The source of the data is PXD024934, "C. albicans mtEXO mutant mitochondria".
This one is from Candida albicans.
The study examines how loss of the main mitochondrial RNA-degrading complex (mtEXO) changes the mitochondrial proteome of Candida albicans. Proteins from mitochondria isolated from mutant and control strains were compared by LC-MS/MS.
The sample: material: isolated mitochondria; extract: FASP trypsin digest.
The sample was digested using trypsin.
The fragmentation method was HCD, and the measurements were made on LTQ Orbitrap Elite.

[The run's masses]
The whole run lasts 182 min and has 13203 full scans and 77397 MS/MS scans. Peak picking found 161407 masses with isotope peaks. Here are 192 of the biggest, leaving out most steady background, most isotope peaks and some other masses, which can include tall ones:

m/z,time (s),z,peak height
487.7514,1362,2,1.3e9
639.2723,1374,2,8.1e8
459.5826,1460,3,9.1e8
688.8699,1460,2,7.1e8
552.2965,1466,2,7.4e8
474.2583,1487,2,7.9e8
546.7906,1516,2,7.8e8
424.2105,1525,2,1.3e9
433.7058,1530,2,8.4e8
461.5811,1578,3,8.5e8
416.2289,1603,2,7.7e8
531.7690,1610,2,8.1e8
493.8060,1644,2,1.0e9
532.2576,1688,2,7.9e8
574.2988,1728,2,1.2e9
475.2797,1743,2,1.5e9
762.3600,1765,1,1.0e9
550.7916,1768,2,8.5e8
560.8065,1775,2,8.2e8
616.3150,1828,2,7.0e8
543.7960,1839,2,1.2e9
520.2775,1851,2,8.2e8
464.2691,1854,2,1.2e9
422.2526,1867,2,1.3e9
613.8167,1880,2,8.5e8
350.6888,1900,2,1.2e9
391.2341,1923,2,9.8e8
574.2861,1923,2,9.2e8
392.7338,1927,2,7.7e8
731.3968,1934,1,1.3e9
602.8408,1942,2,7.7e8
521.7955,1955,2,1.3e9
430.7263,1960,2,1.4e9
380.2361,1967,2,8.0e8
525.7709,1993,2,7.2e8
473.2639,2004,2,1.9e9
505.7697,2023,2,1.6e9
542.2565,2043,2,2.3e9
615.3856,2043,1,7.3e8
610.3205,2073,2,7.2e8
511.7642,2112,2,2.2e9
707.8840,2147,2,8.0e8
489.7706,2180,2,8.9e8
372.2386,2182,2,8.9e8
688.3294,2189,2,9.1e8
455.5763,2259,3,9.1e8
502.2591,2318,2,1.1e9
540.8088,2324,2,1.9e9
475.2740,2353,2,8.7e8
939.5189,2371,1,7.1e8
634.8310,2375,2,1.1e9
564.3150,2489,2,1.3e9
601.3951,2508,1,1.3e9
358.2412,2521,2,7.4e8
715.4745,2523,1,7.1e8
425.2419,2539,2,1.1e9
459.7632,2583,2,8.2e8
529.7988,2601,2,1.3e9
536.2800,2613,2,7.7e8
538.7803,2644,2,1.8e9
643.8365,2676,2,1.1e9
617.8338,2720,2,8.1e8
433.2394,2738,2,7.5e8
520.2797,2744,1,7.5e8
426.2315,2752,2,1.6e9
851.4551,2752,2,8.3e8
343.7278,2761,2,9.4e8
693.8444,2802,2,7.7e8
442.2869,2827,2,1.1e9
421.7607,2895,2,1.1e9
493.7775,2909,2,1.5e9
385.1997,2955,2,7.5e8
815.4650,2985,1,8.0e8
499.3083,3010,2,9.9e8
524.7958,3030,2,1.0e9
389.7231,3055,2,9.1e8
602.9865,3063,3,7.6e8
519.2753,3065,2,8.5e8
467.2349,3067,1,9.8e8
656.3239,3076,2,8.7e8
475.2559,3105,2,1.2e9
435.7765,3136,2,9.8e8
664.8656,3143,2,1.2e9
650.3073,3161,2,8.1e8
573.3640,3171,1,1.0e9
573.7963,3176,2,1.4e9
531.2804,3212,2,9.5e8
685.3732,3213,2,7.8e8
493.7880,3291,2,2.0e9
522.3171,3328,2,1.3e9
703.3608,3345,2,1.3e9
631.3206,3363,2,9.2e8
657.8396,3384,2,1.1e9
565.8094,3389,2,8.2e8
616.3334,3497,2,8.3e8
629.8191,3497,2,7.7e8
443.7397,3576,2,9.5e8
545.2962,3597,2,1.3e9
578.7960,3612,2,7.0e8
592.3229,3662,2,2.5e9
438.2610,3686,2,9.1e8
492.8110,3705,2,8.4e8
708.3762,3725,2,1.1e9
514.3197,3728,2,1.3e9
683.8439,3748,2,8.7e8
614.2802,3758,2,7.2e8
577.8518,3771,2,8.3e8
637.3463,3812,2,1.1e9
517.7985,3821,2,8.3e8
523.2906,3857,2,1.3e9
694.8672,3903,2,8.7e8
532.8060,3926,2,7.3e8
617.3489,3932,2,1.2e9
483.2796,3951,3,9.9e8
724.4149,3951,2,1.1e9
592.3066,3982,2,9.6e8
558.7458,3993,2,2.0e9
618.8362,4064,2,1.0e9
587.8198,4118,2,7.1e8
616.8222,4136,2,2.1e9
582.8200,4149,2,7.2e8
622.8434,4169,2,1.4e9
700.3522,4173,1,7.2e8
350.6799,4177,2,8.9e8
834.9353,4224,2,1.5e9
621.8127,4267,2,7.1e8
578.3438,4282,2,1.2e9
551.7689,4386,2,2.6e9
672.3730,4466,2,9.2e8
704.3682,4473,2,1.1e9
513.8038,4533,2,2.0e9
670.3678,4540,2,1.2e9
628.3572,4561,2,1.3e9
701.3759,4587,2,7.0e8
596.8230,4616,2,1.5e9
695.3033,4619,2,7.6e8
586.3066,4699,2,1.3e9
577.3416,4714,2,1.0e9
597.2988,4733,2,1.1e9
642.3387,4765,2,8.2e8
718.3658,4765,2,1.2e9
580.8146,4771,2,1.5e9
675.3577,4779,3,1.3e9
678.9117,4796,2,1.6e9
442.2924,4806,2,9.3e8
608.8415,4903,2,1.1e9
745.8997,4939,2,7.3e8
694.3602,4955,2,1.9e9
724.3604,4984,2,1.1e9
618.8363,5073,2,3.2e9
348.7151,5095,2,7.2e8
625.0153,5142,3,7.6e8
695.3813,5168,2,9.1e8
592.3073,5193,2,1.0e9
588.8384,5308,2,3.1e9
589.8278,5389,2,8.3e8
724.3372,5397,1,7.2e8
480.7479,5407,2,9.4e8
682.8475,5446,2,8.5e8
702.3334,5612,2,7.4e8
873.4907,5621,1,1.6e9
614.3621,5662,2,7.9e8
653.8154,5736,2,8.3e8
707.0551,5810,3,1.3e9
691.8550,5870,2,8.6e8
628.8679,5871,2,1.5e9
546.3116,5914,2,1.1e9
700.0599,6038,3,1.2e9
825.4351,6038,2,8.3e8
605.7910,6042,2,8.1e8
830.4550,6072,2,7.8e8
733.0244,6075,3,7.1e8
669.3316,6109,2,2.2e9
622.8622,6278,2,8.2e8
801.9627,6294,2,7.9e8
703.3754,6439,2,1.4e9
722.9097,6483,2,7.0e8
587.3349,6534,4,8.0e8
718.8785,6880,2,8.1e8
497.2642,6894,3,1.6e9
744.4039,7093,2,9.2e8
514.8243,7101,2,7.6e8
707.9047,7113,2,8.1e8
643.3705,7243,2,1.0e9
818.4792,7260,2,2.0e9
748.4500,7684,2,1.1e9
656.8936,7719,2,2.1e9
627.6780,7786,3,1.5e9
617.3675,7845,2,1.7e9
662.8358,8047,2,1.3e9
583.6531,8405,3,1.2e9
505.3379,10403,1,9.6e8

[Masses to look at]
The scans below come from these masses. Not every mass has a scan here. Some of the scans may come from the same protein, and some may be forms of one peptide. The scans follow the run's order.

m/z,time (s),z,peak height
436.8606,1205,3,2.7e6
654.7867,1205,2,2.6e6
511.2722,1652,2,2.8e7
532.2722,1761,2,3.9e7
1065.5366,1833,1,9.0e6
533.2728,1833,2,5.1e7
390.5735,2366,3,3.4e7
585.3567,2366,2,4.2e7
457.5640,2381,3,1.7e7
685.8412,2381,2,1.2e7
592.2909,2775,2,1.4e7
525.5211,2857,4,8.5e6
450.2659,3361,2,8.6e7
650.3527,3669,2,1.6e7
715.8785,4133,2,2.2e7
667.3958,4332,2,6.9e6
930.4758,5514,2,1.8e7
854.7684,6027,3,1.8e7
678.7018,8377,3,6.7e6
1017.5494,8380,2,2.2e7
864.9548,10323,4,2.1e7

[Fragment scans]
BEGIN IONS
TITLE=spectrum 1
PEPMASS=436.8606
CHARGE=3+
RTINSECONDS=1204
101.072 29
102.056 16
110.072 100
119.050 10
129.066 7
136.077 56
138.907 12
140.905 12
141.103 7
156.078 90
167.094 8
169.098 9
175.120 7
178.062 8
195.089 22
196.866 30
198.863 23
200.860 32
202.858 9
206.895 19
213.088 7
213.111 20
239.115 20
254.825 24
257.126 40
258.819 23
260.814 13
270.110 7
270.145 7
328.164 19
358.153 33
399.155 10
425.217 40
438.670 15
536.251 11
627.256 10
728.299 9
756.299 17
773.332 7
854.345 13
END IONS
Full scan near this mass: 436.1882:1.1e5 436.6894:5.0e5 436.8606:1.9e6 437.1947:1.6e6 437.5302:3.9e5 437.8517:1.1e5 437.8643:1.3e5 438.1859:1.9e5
Marked peaks: 110.072 = immonium H, 156.078 = y1, 136.077 = immonium Y, 257.126 = y2, 425.217 = y4, 358.153 = b3, 101.072 = immonium Q, 195.089 = internal GH, 239.115 = y2-H2O, 213.111 = y4++, 328.164 = y3, 756.299 = b7, 102.056 = immonium E, 536.251 = y5-NH3, 399.155 = internal PDGE, 627.256 = b6, 169.098 = internal PA, 728.299 = a7, 167.094 = internal GH-CO, 213.088 = internal PD, 270.145 = internal PAT, 141.103 = internal PA-CO, 270.110 = internal PDG, 129.066 = y2++
Peptide matches:
- YGHPDGEQPATH (99%)
Source protein: Protein-transporting protein (SEC63, A0A1D8PSM6)

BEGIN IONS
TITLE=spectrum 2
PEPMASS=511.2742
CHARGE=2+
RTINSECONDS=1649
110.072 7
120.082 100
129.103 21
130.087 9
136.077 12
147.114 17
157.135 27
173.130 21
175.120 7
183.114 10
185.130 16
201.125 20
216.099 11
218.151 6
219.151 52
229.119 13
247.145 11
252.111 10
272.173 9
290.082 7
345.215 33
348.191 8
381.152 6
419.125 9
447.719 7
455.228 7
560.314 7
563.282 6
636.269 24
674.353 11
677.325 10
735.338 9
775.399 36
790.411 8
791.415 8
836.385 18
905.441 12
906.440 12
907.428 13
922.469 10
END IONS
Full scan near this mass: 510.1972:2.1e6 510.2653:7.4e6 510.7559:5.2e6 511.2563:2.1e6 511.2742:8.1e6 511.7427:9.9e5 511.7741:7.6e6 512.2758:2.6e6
Marked peaks: 120.082 = immonium F, 219.151 = a2, 775.399 = y7, 345.215 = y3, 129.103 = y1-H2O, 147.114 = y1, 906.440 = y8-NH3 M+1, 905.441 = y8-NH3, 216.099 = internal TN, 674.353 = y6, 247.145 = b2, 922.469 = y8, 677.325 = b6, 130.087 = y1-NH3, 348.191 = b3, 560.314 = y5, 563.282 = b5
Peptide matches:
- VFTNTNPTK (99%)
Source protein: Protein-transporting protein (SEC63, A0A1D8PSM6)
Likely interfering peptide: LATVC[+57.0215]EEAK, 2+, precursor 510.76. Ions: 185.130 = b2, 218.151 = y2, 636.269 = y5, 735.338 = y6, 836.385 = y7, 907.428 = y8

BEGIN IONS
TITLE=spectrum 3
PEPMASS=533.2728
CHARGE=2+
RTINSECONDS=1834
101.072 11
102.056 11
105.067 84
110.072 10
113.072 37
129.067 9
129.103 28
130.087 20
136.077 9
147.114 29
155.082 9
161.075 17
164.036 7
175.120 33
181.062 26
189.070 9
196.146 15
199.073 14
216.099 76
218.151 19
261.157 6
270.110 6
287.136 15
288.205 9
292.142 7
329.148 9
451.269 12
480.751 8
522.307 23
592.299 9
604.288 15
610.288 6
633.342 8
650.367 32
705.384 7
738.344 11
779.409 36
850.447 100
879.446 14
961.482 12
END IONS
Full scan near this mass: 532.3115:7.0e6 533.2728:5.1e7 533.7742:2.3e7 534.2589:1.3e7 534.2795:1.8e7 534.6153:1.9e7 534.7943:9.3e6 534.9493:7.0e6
Marked peaks: 850.447 = y7, 216.099 = b2, 779.409 = y6, 175.120 = y1, 650.367 = y5, 522.307 = y4, 287.136 = b3, 199.073 = b2-NH3, 451.269 = y3, 961.482 = y8-NH3, 102.056 = immonium E, 101.072 = immonium Q, 288.205 = y2, 136.077 = immonium Y, 329.148 = internal QAE, 480.751 = y8-H2O++, 633.342 = y5-NH3, 270.110 = b3-NH3
Peptide matches:
- SQAEQAYIR (99%)
Source protein: Protein-transporting protein (SEC63, A0A1D8PSM6)

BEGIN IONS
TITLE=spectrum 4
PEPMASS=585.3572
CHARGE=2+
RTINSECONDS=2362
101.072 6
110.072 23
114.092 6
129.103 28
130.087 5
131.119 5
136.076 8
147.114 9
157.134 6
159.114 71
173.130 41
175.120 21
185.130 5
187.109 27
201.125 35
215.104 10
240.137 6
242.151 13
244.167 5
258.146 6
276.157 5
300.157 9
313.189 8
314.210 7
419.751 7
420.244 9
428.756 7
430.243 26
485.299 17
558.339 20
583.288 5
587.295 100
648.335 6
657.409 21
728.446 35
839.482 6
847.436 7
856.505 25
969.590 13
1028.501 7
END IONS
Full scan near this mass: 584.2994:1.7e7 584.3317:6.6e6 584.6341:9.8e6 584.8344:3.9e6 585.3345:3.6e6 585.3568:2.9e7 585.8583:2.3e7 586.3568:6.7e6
Marked peaks: 173.130 = a2, 728.446 = y7, 201.125 = b2, 430.243 = y4, 856.505 = y8, 175.120 = y1, 657.409 = y6, 558.339 = y5, 485.299 = y9++, 242.151 = internal IQ, 969.590 = y9, 420.244 = y8-NH3++, 313.189 = internal IQA, 428.756 = y8++, 314.210 = b3, 419.751 = y8-H2O++, 839.482 = y8-NH3, 101.072 = immonium Q
Peptide matches:
- SIIQAVKPTGR (99%)
Source protein: Protein-transporting protein (SEC63, A0A1D8PSM6)

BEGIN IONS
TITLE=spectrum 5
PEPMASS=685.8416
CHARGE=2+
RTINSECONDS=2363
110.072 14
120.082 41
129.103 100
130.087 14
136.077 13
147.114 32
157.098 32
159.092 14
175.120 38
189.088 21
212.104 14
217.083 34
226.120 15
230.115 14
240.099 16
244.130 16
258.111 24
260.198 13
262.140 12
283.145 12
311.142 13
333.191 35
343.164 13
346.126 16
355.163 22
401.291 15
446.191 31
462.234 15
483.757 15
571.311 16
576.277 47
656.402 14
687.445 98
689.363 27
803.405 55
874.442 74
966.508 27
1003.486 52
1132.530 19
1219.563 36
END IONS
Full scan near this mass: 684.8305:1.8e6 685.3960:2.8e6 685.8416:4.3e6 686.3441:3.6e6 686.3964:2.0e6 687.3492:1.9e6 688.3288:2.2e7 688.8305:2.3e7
Marked peaks: 129.103 = y1-H2O, 120.082 = immonium F, 147.114 = y1, 966.508 = y9, 258.111 = b2, 240.099 = b2-H2O, 483.757 = y9++, 230.115 = a2, 110.072 = immonium H, 130.087 = y1-NH3, 260.198 = y2
Peptide matches:
- QEFPNASHAELK (90%)
Source protein: Protein-transporting protein (SEC63, A0A1D8PSM6)

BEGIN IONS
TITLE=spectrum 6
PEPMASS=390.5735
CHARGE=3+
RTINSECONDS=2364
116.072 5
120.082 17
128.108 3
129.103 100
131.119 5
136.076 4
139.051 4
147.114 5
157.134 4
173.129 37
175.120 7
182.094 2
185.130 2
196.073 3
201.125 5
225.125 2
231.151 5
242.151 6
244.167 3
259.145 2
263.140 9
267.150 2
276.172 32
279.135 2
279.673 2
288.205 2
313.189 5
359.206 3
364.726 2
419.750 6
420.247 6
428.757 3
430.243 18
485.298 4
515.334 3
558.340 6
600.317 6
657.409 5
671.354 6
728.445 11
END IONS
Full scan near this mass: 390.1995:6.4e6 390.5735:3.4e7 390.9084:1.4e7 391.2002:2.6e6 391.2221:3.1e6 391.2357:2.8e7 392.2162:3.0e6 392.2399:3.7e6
The same neutral mass as scan 4, at another charge and at about the same time. Shared peaks include that scan's b2, y1, y4, y5, y6, y7, y8++ and y9++.
Marked peaks: 173.129 = a2, 430.243 = y4, 728.445 = y7, 175.120 = y1, 420.247 = y8-NH3++, 558.340 = y5, 419.750 = y8-H2O++, 657.409 = y6, 201.125 = b2, 313.189 = internal IQA, 485.298 = y9++, 428.757 = y8++, 364.726 = y7++, 279.673 = y5++
Peptide matches:
- SIIQAVKPTGR (99%)
Source protein: Protein-transporting protein (SEC63, A0A1D8PSM6)

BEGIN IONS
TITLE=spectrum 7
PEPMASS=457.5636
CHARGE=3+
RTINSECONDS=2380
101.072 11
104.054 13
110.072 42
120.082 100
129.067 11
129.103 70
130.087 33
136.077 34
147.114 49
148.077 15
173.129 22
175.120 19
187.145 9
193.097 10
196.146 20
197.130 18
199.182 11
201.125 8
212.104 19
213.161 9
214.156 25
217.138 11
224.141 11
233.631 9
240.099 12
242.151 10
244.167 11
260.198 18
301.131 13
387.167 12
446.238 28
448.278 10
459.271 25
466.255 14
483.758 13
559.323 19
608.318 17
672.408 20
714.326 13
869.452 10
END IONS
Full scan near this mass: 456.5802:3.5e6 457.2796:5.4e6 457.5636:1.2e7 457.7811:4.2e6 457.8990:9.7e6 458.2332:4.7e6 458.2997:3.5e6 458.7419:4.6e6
The same neutral mass as scan 5, at another charge and at about the same time. Shared peaks include that scan's y1, y2 and y9++.
Marked peaks: 120.082 = immonium F, 129.103 = y1-H2O, 147.114 = y1, 110.072 = immonium H, 130.087 = y1-NH3, 260.198 = y2, 483.758 = y9++, 240.099 = b2-H2O, 387.167 = b3-H2O, 101.072 = a1, 869.452 = y8
Peptide matches:
- QEFPNASHAELK (90%)
Source protein: Protein-transporting protein (SEC63, A0A1D8PSM6)

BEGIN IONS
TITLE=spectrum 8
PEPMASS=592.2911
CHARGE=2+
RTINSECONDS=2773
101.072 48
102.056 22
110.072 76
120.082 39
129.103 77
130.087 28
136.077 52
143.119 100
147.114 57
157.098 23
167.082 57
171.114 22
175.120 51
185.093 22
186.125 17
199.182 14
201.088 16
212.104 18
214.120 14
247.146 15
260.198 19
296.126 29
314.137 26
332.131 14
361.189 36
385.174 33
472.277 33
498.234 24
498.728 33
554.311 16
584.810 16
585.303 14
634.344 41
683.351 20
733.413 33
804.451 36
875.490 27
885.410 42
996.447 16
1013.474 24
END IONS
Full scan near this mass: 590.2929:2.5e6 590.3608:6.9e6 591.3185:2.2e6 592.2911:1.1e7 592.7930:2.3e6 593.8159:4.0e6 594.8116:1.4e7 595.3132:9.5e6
Marked peaks: 143.119 = a2, 110.072 = immonium H, 175.120 = y1, 101.072 = immonium Q, 885.410 = y7, 498.728 = y8-NH3++, 498.234 = y8-H2O++, 1013.474 = y8, 102.056 = immonium E, 171.114 = b2, 683.351 = y5, 554.311 = y4, 996.447 = y8-NH3
Peptide matches:
- GIQSDEHLER (99%)
Source protein: Protein-transporting protein (SEC63, A0A1D8PSM6)

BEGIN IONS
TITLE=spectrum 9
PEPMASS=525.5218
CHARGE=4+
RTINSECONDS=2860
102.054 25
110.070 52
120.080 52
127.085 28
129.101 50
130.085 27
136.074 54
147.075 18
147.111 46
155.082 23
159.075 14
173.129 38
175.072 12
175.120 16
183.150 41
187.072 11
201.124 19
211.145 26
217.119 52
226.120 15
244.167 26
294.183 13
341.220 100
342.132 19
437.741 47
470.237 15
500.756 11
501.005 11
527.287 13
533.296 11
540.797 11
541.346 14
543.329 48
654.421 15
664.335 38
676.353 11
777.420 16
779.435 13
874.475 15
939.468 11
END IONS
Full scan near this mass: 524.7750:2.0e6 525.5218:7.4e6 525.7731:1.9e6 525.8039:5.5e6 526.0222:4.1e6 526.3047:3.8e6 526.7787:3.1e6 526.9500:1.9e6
Marked peaks: 110.070 = immonium H, 129.101 = y1-H2O, 147.111 = y1, 130.085 = y1-NH3, 102.054 = immonium E, 540.797 = y10++
Peptide matches:
- VPGEEDGVVHPNSQGHISIK (60%)
Source protein: Protein-transporting protein (SEC63, A0A1D8PSM6), if the peptide is right
Likely interfering peptide: SSPIMSVAEK, 2+, precursor 524.77. Ions: 175.072 = b2, 533.296 = y5, 664.335 = y6, 777.420 = y7, 874.475 = y8

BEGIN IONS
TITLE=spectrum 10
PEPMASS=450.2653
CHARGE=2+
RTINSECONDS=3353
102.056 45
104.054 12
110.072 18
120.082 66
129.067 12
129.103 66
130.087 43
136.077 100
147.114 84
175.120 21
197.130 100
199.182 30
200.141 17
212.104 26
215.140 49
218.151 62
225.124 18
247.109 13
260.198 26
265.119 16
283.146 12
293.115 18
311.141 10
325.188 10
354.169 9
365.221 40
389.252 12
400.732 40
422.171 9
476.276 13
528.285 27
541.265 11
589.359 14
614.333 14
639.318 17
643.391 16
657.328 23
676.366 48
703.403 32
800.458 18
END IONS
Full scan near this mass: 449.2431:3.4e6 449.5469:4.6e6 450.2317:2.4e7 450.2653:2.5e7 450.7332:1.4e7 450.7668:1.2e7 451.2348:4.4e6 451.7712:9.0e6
Marked peaks: 197.130 = b2, 147.114 = y1, 129.103 = y1-H2O, 102.056 = immonium E, 130.087 = y1-NH3, 400.732 = y7++, 703.403 = y6, 260.198 = y2, 800.458 = y7, 589.359 = y5, 476.276 = y4, 541.265 = internal PNLSE, 325.188 = internal PNL
Peptide matches:
- VPNLSEIK (99%)
Source protein: Protein-transporting protein (SEC63, A0A1D8PSM6)

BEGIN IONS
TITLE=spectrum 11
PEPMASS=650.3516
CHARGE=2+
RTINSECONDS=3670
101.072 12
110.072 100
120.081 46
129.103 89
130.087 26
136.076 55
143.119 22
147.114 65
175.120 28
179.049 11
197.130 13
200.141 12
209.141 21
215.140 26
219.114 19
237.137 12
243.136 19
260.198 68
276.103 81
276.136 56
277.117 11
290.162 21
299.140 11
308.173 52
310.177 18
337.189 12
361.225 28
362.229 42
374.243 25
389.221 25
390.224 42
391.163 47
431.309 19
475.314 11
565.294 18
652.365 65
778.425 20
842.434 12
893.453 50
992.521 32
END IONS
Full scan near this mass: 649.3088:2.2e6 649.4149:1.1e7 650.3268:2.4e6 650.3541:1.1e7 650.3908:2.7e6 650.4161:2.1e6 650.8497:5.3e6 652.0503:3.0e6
Marked peaks: 110.072 = immonium H, 308.173 = b3, 893.453 = y8, 120.081 = immonium F, 992.521 = y9, 175.120 = y1, 143.119 = a2, 290.162 = b3-H2O, 778.425 = y7, 565.294 = y10++
Peptide matches:
- GLHVDTAANFVR (85%)
Source protein: Protein-transporting protein (SEC63, A0A1D8PSM6)

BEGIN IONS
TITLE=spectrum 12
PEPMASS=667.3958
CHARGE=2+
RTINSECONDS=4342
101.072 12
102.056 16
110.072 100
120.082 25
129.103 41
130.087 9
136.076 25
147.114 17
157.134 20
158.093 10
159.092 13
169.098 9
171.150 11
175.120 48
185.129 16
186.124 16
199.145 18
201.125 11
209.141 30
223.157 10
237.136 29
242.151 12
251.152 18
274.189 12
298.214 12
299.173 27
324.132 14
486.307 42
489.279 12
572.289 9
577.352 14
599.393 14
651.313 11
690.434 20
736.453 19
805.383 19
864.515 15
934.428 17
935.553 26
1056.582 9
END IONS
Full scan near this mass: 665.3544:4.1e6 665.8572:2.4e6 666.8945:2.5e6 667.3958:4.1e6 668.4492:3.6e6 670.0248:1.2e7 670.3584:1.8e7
Marked peaks: 110.072 = immonium H, 175.120 = y1, 486.307 = y4, 299.173 = b3, 935.553 = y8, 157.134 = a2, 736.453 = y6, 251.152 = internal HI, 185.129 = b2, 864.515 = y7, 599.393 = y5, 101.072 = immonium Q, 158.093 = y1-NH3, 223.157 = internal HI-CO
Peptide matches:
- ALNVAQHIPTLR isolated at M+1 (99%)
Source protein: Protein-transporting protein (SEC63, A0A1D8PSM6)

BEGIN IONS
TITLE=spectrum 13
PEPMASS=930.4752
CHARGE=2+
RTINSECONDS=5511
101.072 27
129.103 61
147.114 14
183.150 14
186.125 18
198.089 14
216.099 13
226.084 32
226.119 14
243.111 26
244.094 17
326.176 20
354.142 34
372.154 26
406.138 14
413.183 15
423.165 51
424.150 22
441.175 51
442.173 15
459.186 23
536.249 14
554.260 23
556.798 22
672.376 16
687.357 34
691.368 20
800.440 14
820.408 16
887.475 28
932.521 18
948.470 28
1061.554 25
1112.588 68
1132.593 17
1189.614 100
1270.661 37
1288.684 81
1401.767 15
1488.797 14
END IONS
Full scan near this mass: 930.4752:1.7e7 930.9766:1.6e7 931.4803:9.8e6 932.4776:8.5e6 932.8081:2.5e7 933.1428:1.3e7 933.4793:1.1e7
Marked peaks: 1189.614 = y11, 1288.684 = y12, 129.103 = y1-H2O, 441.175 = b4-H2O, 1270.661 = y12-H2O, 354.142 = b3-H2O, 226.084 = b2-H2O, 948.470 = y8, 101.072 = immonium Q, 243.111 = internal NQ, 372.154 = b3, 1061.554 = y9, 554.260 = b5-H2O, 459.186 = b4, 691.368 = y6, 1132.593 = y10, 244.094 = b2, 820.408 = y7, 1401.767 = y13, 1488.797 = y14, 147.114 = y1, 216.099 = a2
Peptide matches:
- ENQSIVGAIQENSETLK (99%)
Source protein: Protein-transporting protein (SEC63, A0A1D8PSM6)

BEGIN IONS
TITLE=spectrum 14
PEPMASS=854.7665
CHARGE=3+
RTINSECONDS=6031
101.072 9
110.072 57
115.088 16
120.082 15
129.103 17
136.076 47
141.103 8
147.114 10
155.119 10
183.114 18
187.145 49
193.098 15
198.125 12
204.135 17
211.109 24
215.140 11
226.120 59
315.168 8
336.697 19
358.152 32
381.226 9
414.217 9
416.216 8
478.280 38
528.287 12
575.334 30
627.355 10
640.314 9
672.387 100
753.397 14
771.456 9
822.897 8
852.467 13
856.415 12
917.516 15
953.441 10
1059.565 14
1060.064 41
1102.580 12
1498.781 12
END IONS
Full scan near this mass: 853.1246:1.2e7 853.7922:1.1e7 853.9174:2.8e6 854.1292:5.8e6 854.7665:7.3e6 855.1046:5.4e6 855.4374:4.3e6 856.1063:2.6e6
Marked peaks: 110.072 = immonium H, 136.076 = immonium Y, 358.152 = b3, 204.135 = y2, 129.103 = y1-H2O, 193.098 = a2, 917.516 = y8, 120.082 = immonium F, 1102.580 = y21++, 147.114 = y1, 101.072 = immonium Q, 315.168 = y3-H2O, 822.897 = b16++
Peptide matches:
- YGHPDGEQPATHGIALPQFLVEGK isolated at M+1 (60%)
Source protein: Protein-transporting protein (SEC63, A0A1D8PSM6), if the peptide is right

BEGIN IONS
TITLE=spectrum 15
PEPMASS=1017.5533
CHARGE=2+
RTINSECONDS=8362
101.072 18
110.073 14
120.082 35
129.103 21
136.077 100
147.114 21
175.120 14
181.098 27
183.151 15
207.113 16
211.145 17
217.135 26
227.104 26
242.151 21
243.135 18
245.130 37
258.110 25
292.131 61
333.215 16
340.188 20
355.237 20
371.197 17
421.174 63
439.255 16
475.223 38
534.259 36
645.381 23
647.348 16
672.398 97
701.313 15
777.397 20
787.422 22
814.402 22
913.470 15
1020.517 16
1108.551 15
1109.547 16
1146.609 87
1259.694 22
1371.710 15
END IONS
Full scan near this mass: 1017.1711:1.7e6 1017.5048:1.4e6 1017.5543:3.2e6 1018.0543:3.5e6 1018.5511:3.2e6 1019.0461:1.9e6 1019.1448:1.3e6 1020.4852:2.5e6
Marked peaks: 136.077 = immonium Y, 672.398 = y6, 1146.609 = y10, 421.174 = b3, 292.131 = b2, 475.223 = internal PYVD, 534.259 = b4, 227.104 = internal PE, 258.110 = internal QE, 787.422 = y7, 1259.694 = y11, 242.151 = internal LQ, 147.114 = y1, 129.103 = y1-H2O, 355.237 = internal LLQ, 340.188 = internal PEI, 243.135 = internal EL, 101.072 = immonium Q, 371.197 = internal QEL, 211.145 = internal LP, 439.255 = internal PEIV, 647.348 = b5, 333.215 = y3, 183.151 = internal LP-CO
Peptide matches:
- YQELLQLPYVDPEIVSK (99%)
Source protein: Protein-transporting protein (SEC63, A0A1D8PSM6)

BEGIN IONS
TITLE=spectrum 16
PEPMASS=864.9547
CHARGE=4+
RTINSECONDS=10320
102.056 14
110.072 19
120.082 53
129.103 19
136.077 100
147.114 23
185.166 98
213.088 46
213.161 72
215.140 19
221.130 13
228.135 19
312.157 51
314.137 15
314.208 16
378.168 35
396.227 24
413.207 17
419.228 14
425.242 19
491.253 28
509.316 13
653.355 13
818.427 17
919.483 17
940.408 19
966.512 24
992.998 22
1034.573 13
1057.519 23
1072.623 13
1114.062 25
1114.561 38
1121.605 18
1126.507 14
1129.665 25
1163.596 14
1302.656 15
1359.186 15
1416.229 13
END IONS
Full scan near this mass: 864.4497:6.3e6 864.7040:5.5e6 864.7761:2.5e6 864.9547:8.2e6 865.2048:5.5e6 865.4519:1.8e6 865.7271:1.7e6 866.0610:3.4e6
Marked peaks: 136.077 = immonium Y, 185.166 = a2, 213.161 = b2, 120.082 = immonium F, 312.157 = internal PDV, 213.088 = internal PD, 1114.561 = y19++ M+1, 378.168 = internal DYV, 491.253 = internal LDYV, 1114.062 = y19++, 966.512 = y9, 1057.519 = y18++, 147.114 = y1, 992.998 = y17++, 129.103 = y1-H2O, 110.072 = immonium H, 425.242 = internal PDVI, 215.140 = internal IT, 413.207 = internal TPDV, 314.208 = b3, 1359.186 = y23++, 314.137 = internal TPD, 1163.596 = y20++, 102.056 = immonium E, 653.355 = internal PDVILD
Peptide matches:
- VITPDVILDYVLESEEIRQEFPNASHAELK isolated at M+2 (90%)
Source protein: Protein-transporting protein (SEC63, A0A1D8PSM6)

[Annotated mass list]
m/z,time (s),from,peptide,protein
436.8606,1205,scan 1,YGHPDGEQPATH,SEC63
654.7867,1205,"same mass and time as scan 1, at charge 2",YGHPDGEQPATH,SEC63
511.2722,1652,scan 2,VFTNTNPTK,SEC63
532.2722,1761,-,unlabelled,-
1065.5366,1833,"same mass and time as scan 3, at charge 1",SQAEQAYIR,SEC63
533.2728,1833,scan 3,SQAEQAYIR,SEC63
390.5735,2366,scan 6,SIIQAVKPTGR,SEC63
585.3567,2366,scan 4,SIIQAVKPTGR,SEC63
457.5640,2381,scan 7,QEFPNASHAELK,SEC63
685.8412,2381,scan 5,QEFPNASHAELK,SEC63
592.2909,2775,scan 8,GIQSDEHLER,SEC63
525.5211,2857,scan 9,VPGEEDGVVHPNSQGHISIK (uncertain),"SEC63, if the peptide is right"
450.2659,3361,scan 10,VPNLSEIK,SEC63
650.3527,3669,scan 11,GLHVDTAANFVR,SEC63
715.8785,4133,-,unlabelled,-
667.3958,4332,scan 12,ALNVAQHIPTLR isolated at M+1,SEC63
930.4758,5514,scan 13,ENQSIVGAIQENSETLK,SEC63
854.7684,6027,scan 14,YGHPDGEQPATHGIALPQFLVEGK isolated at M+1 (uncertain),"SEC63, if the peptide is right"
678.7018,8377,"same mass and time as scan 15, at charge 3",YQELLQLPYVDPEIVSK,SEC63
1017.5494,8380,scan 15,YQELLQLPYVDPEIVSK,SEC63
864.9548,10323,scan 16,VITPDVILDYVLESEEIRQEFPNASHAELK isolated at M+2,SEC63

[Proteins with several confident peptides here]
- Scans 1, 2, 3, 4, 5, 6, 7, 8, 10, 11, 12, 13, 15 and 16: 12 peptides of Protein-transporting protein (SEC63, A0A1D8PSM6). These scans cover residues 38-71, 157-165, 185-196, 243-254, 264-293, 350-377 and 399-420 of its 673 residues. Scans 9 and 14 may belong here too.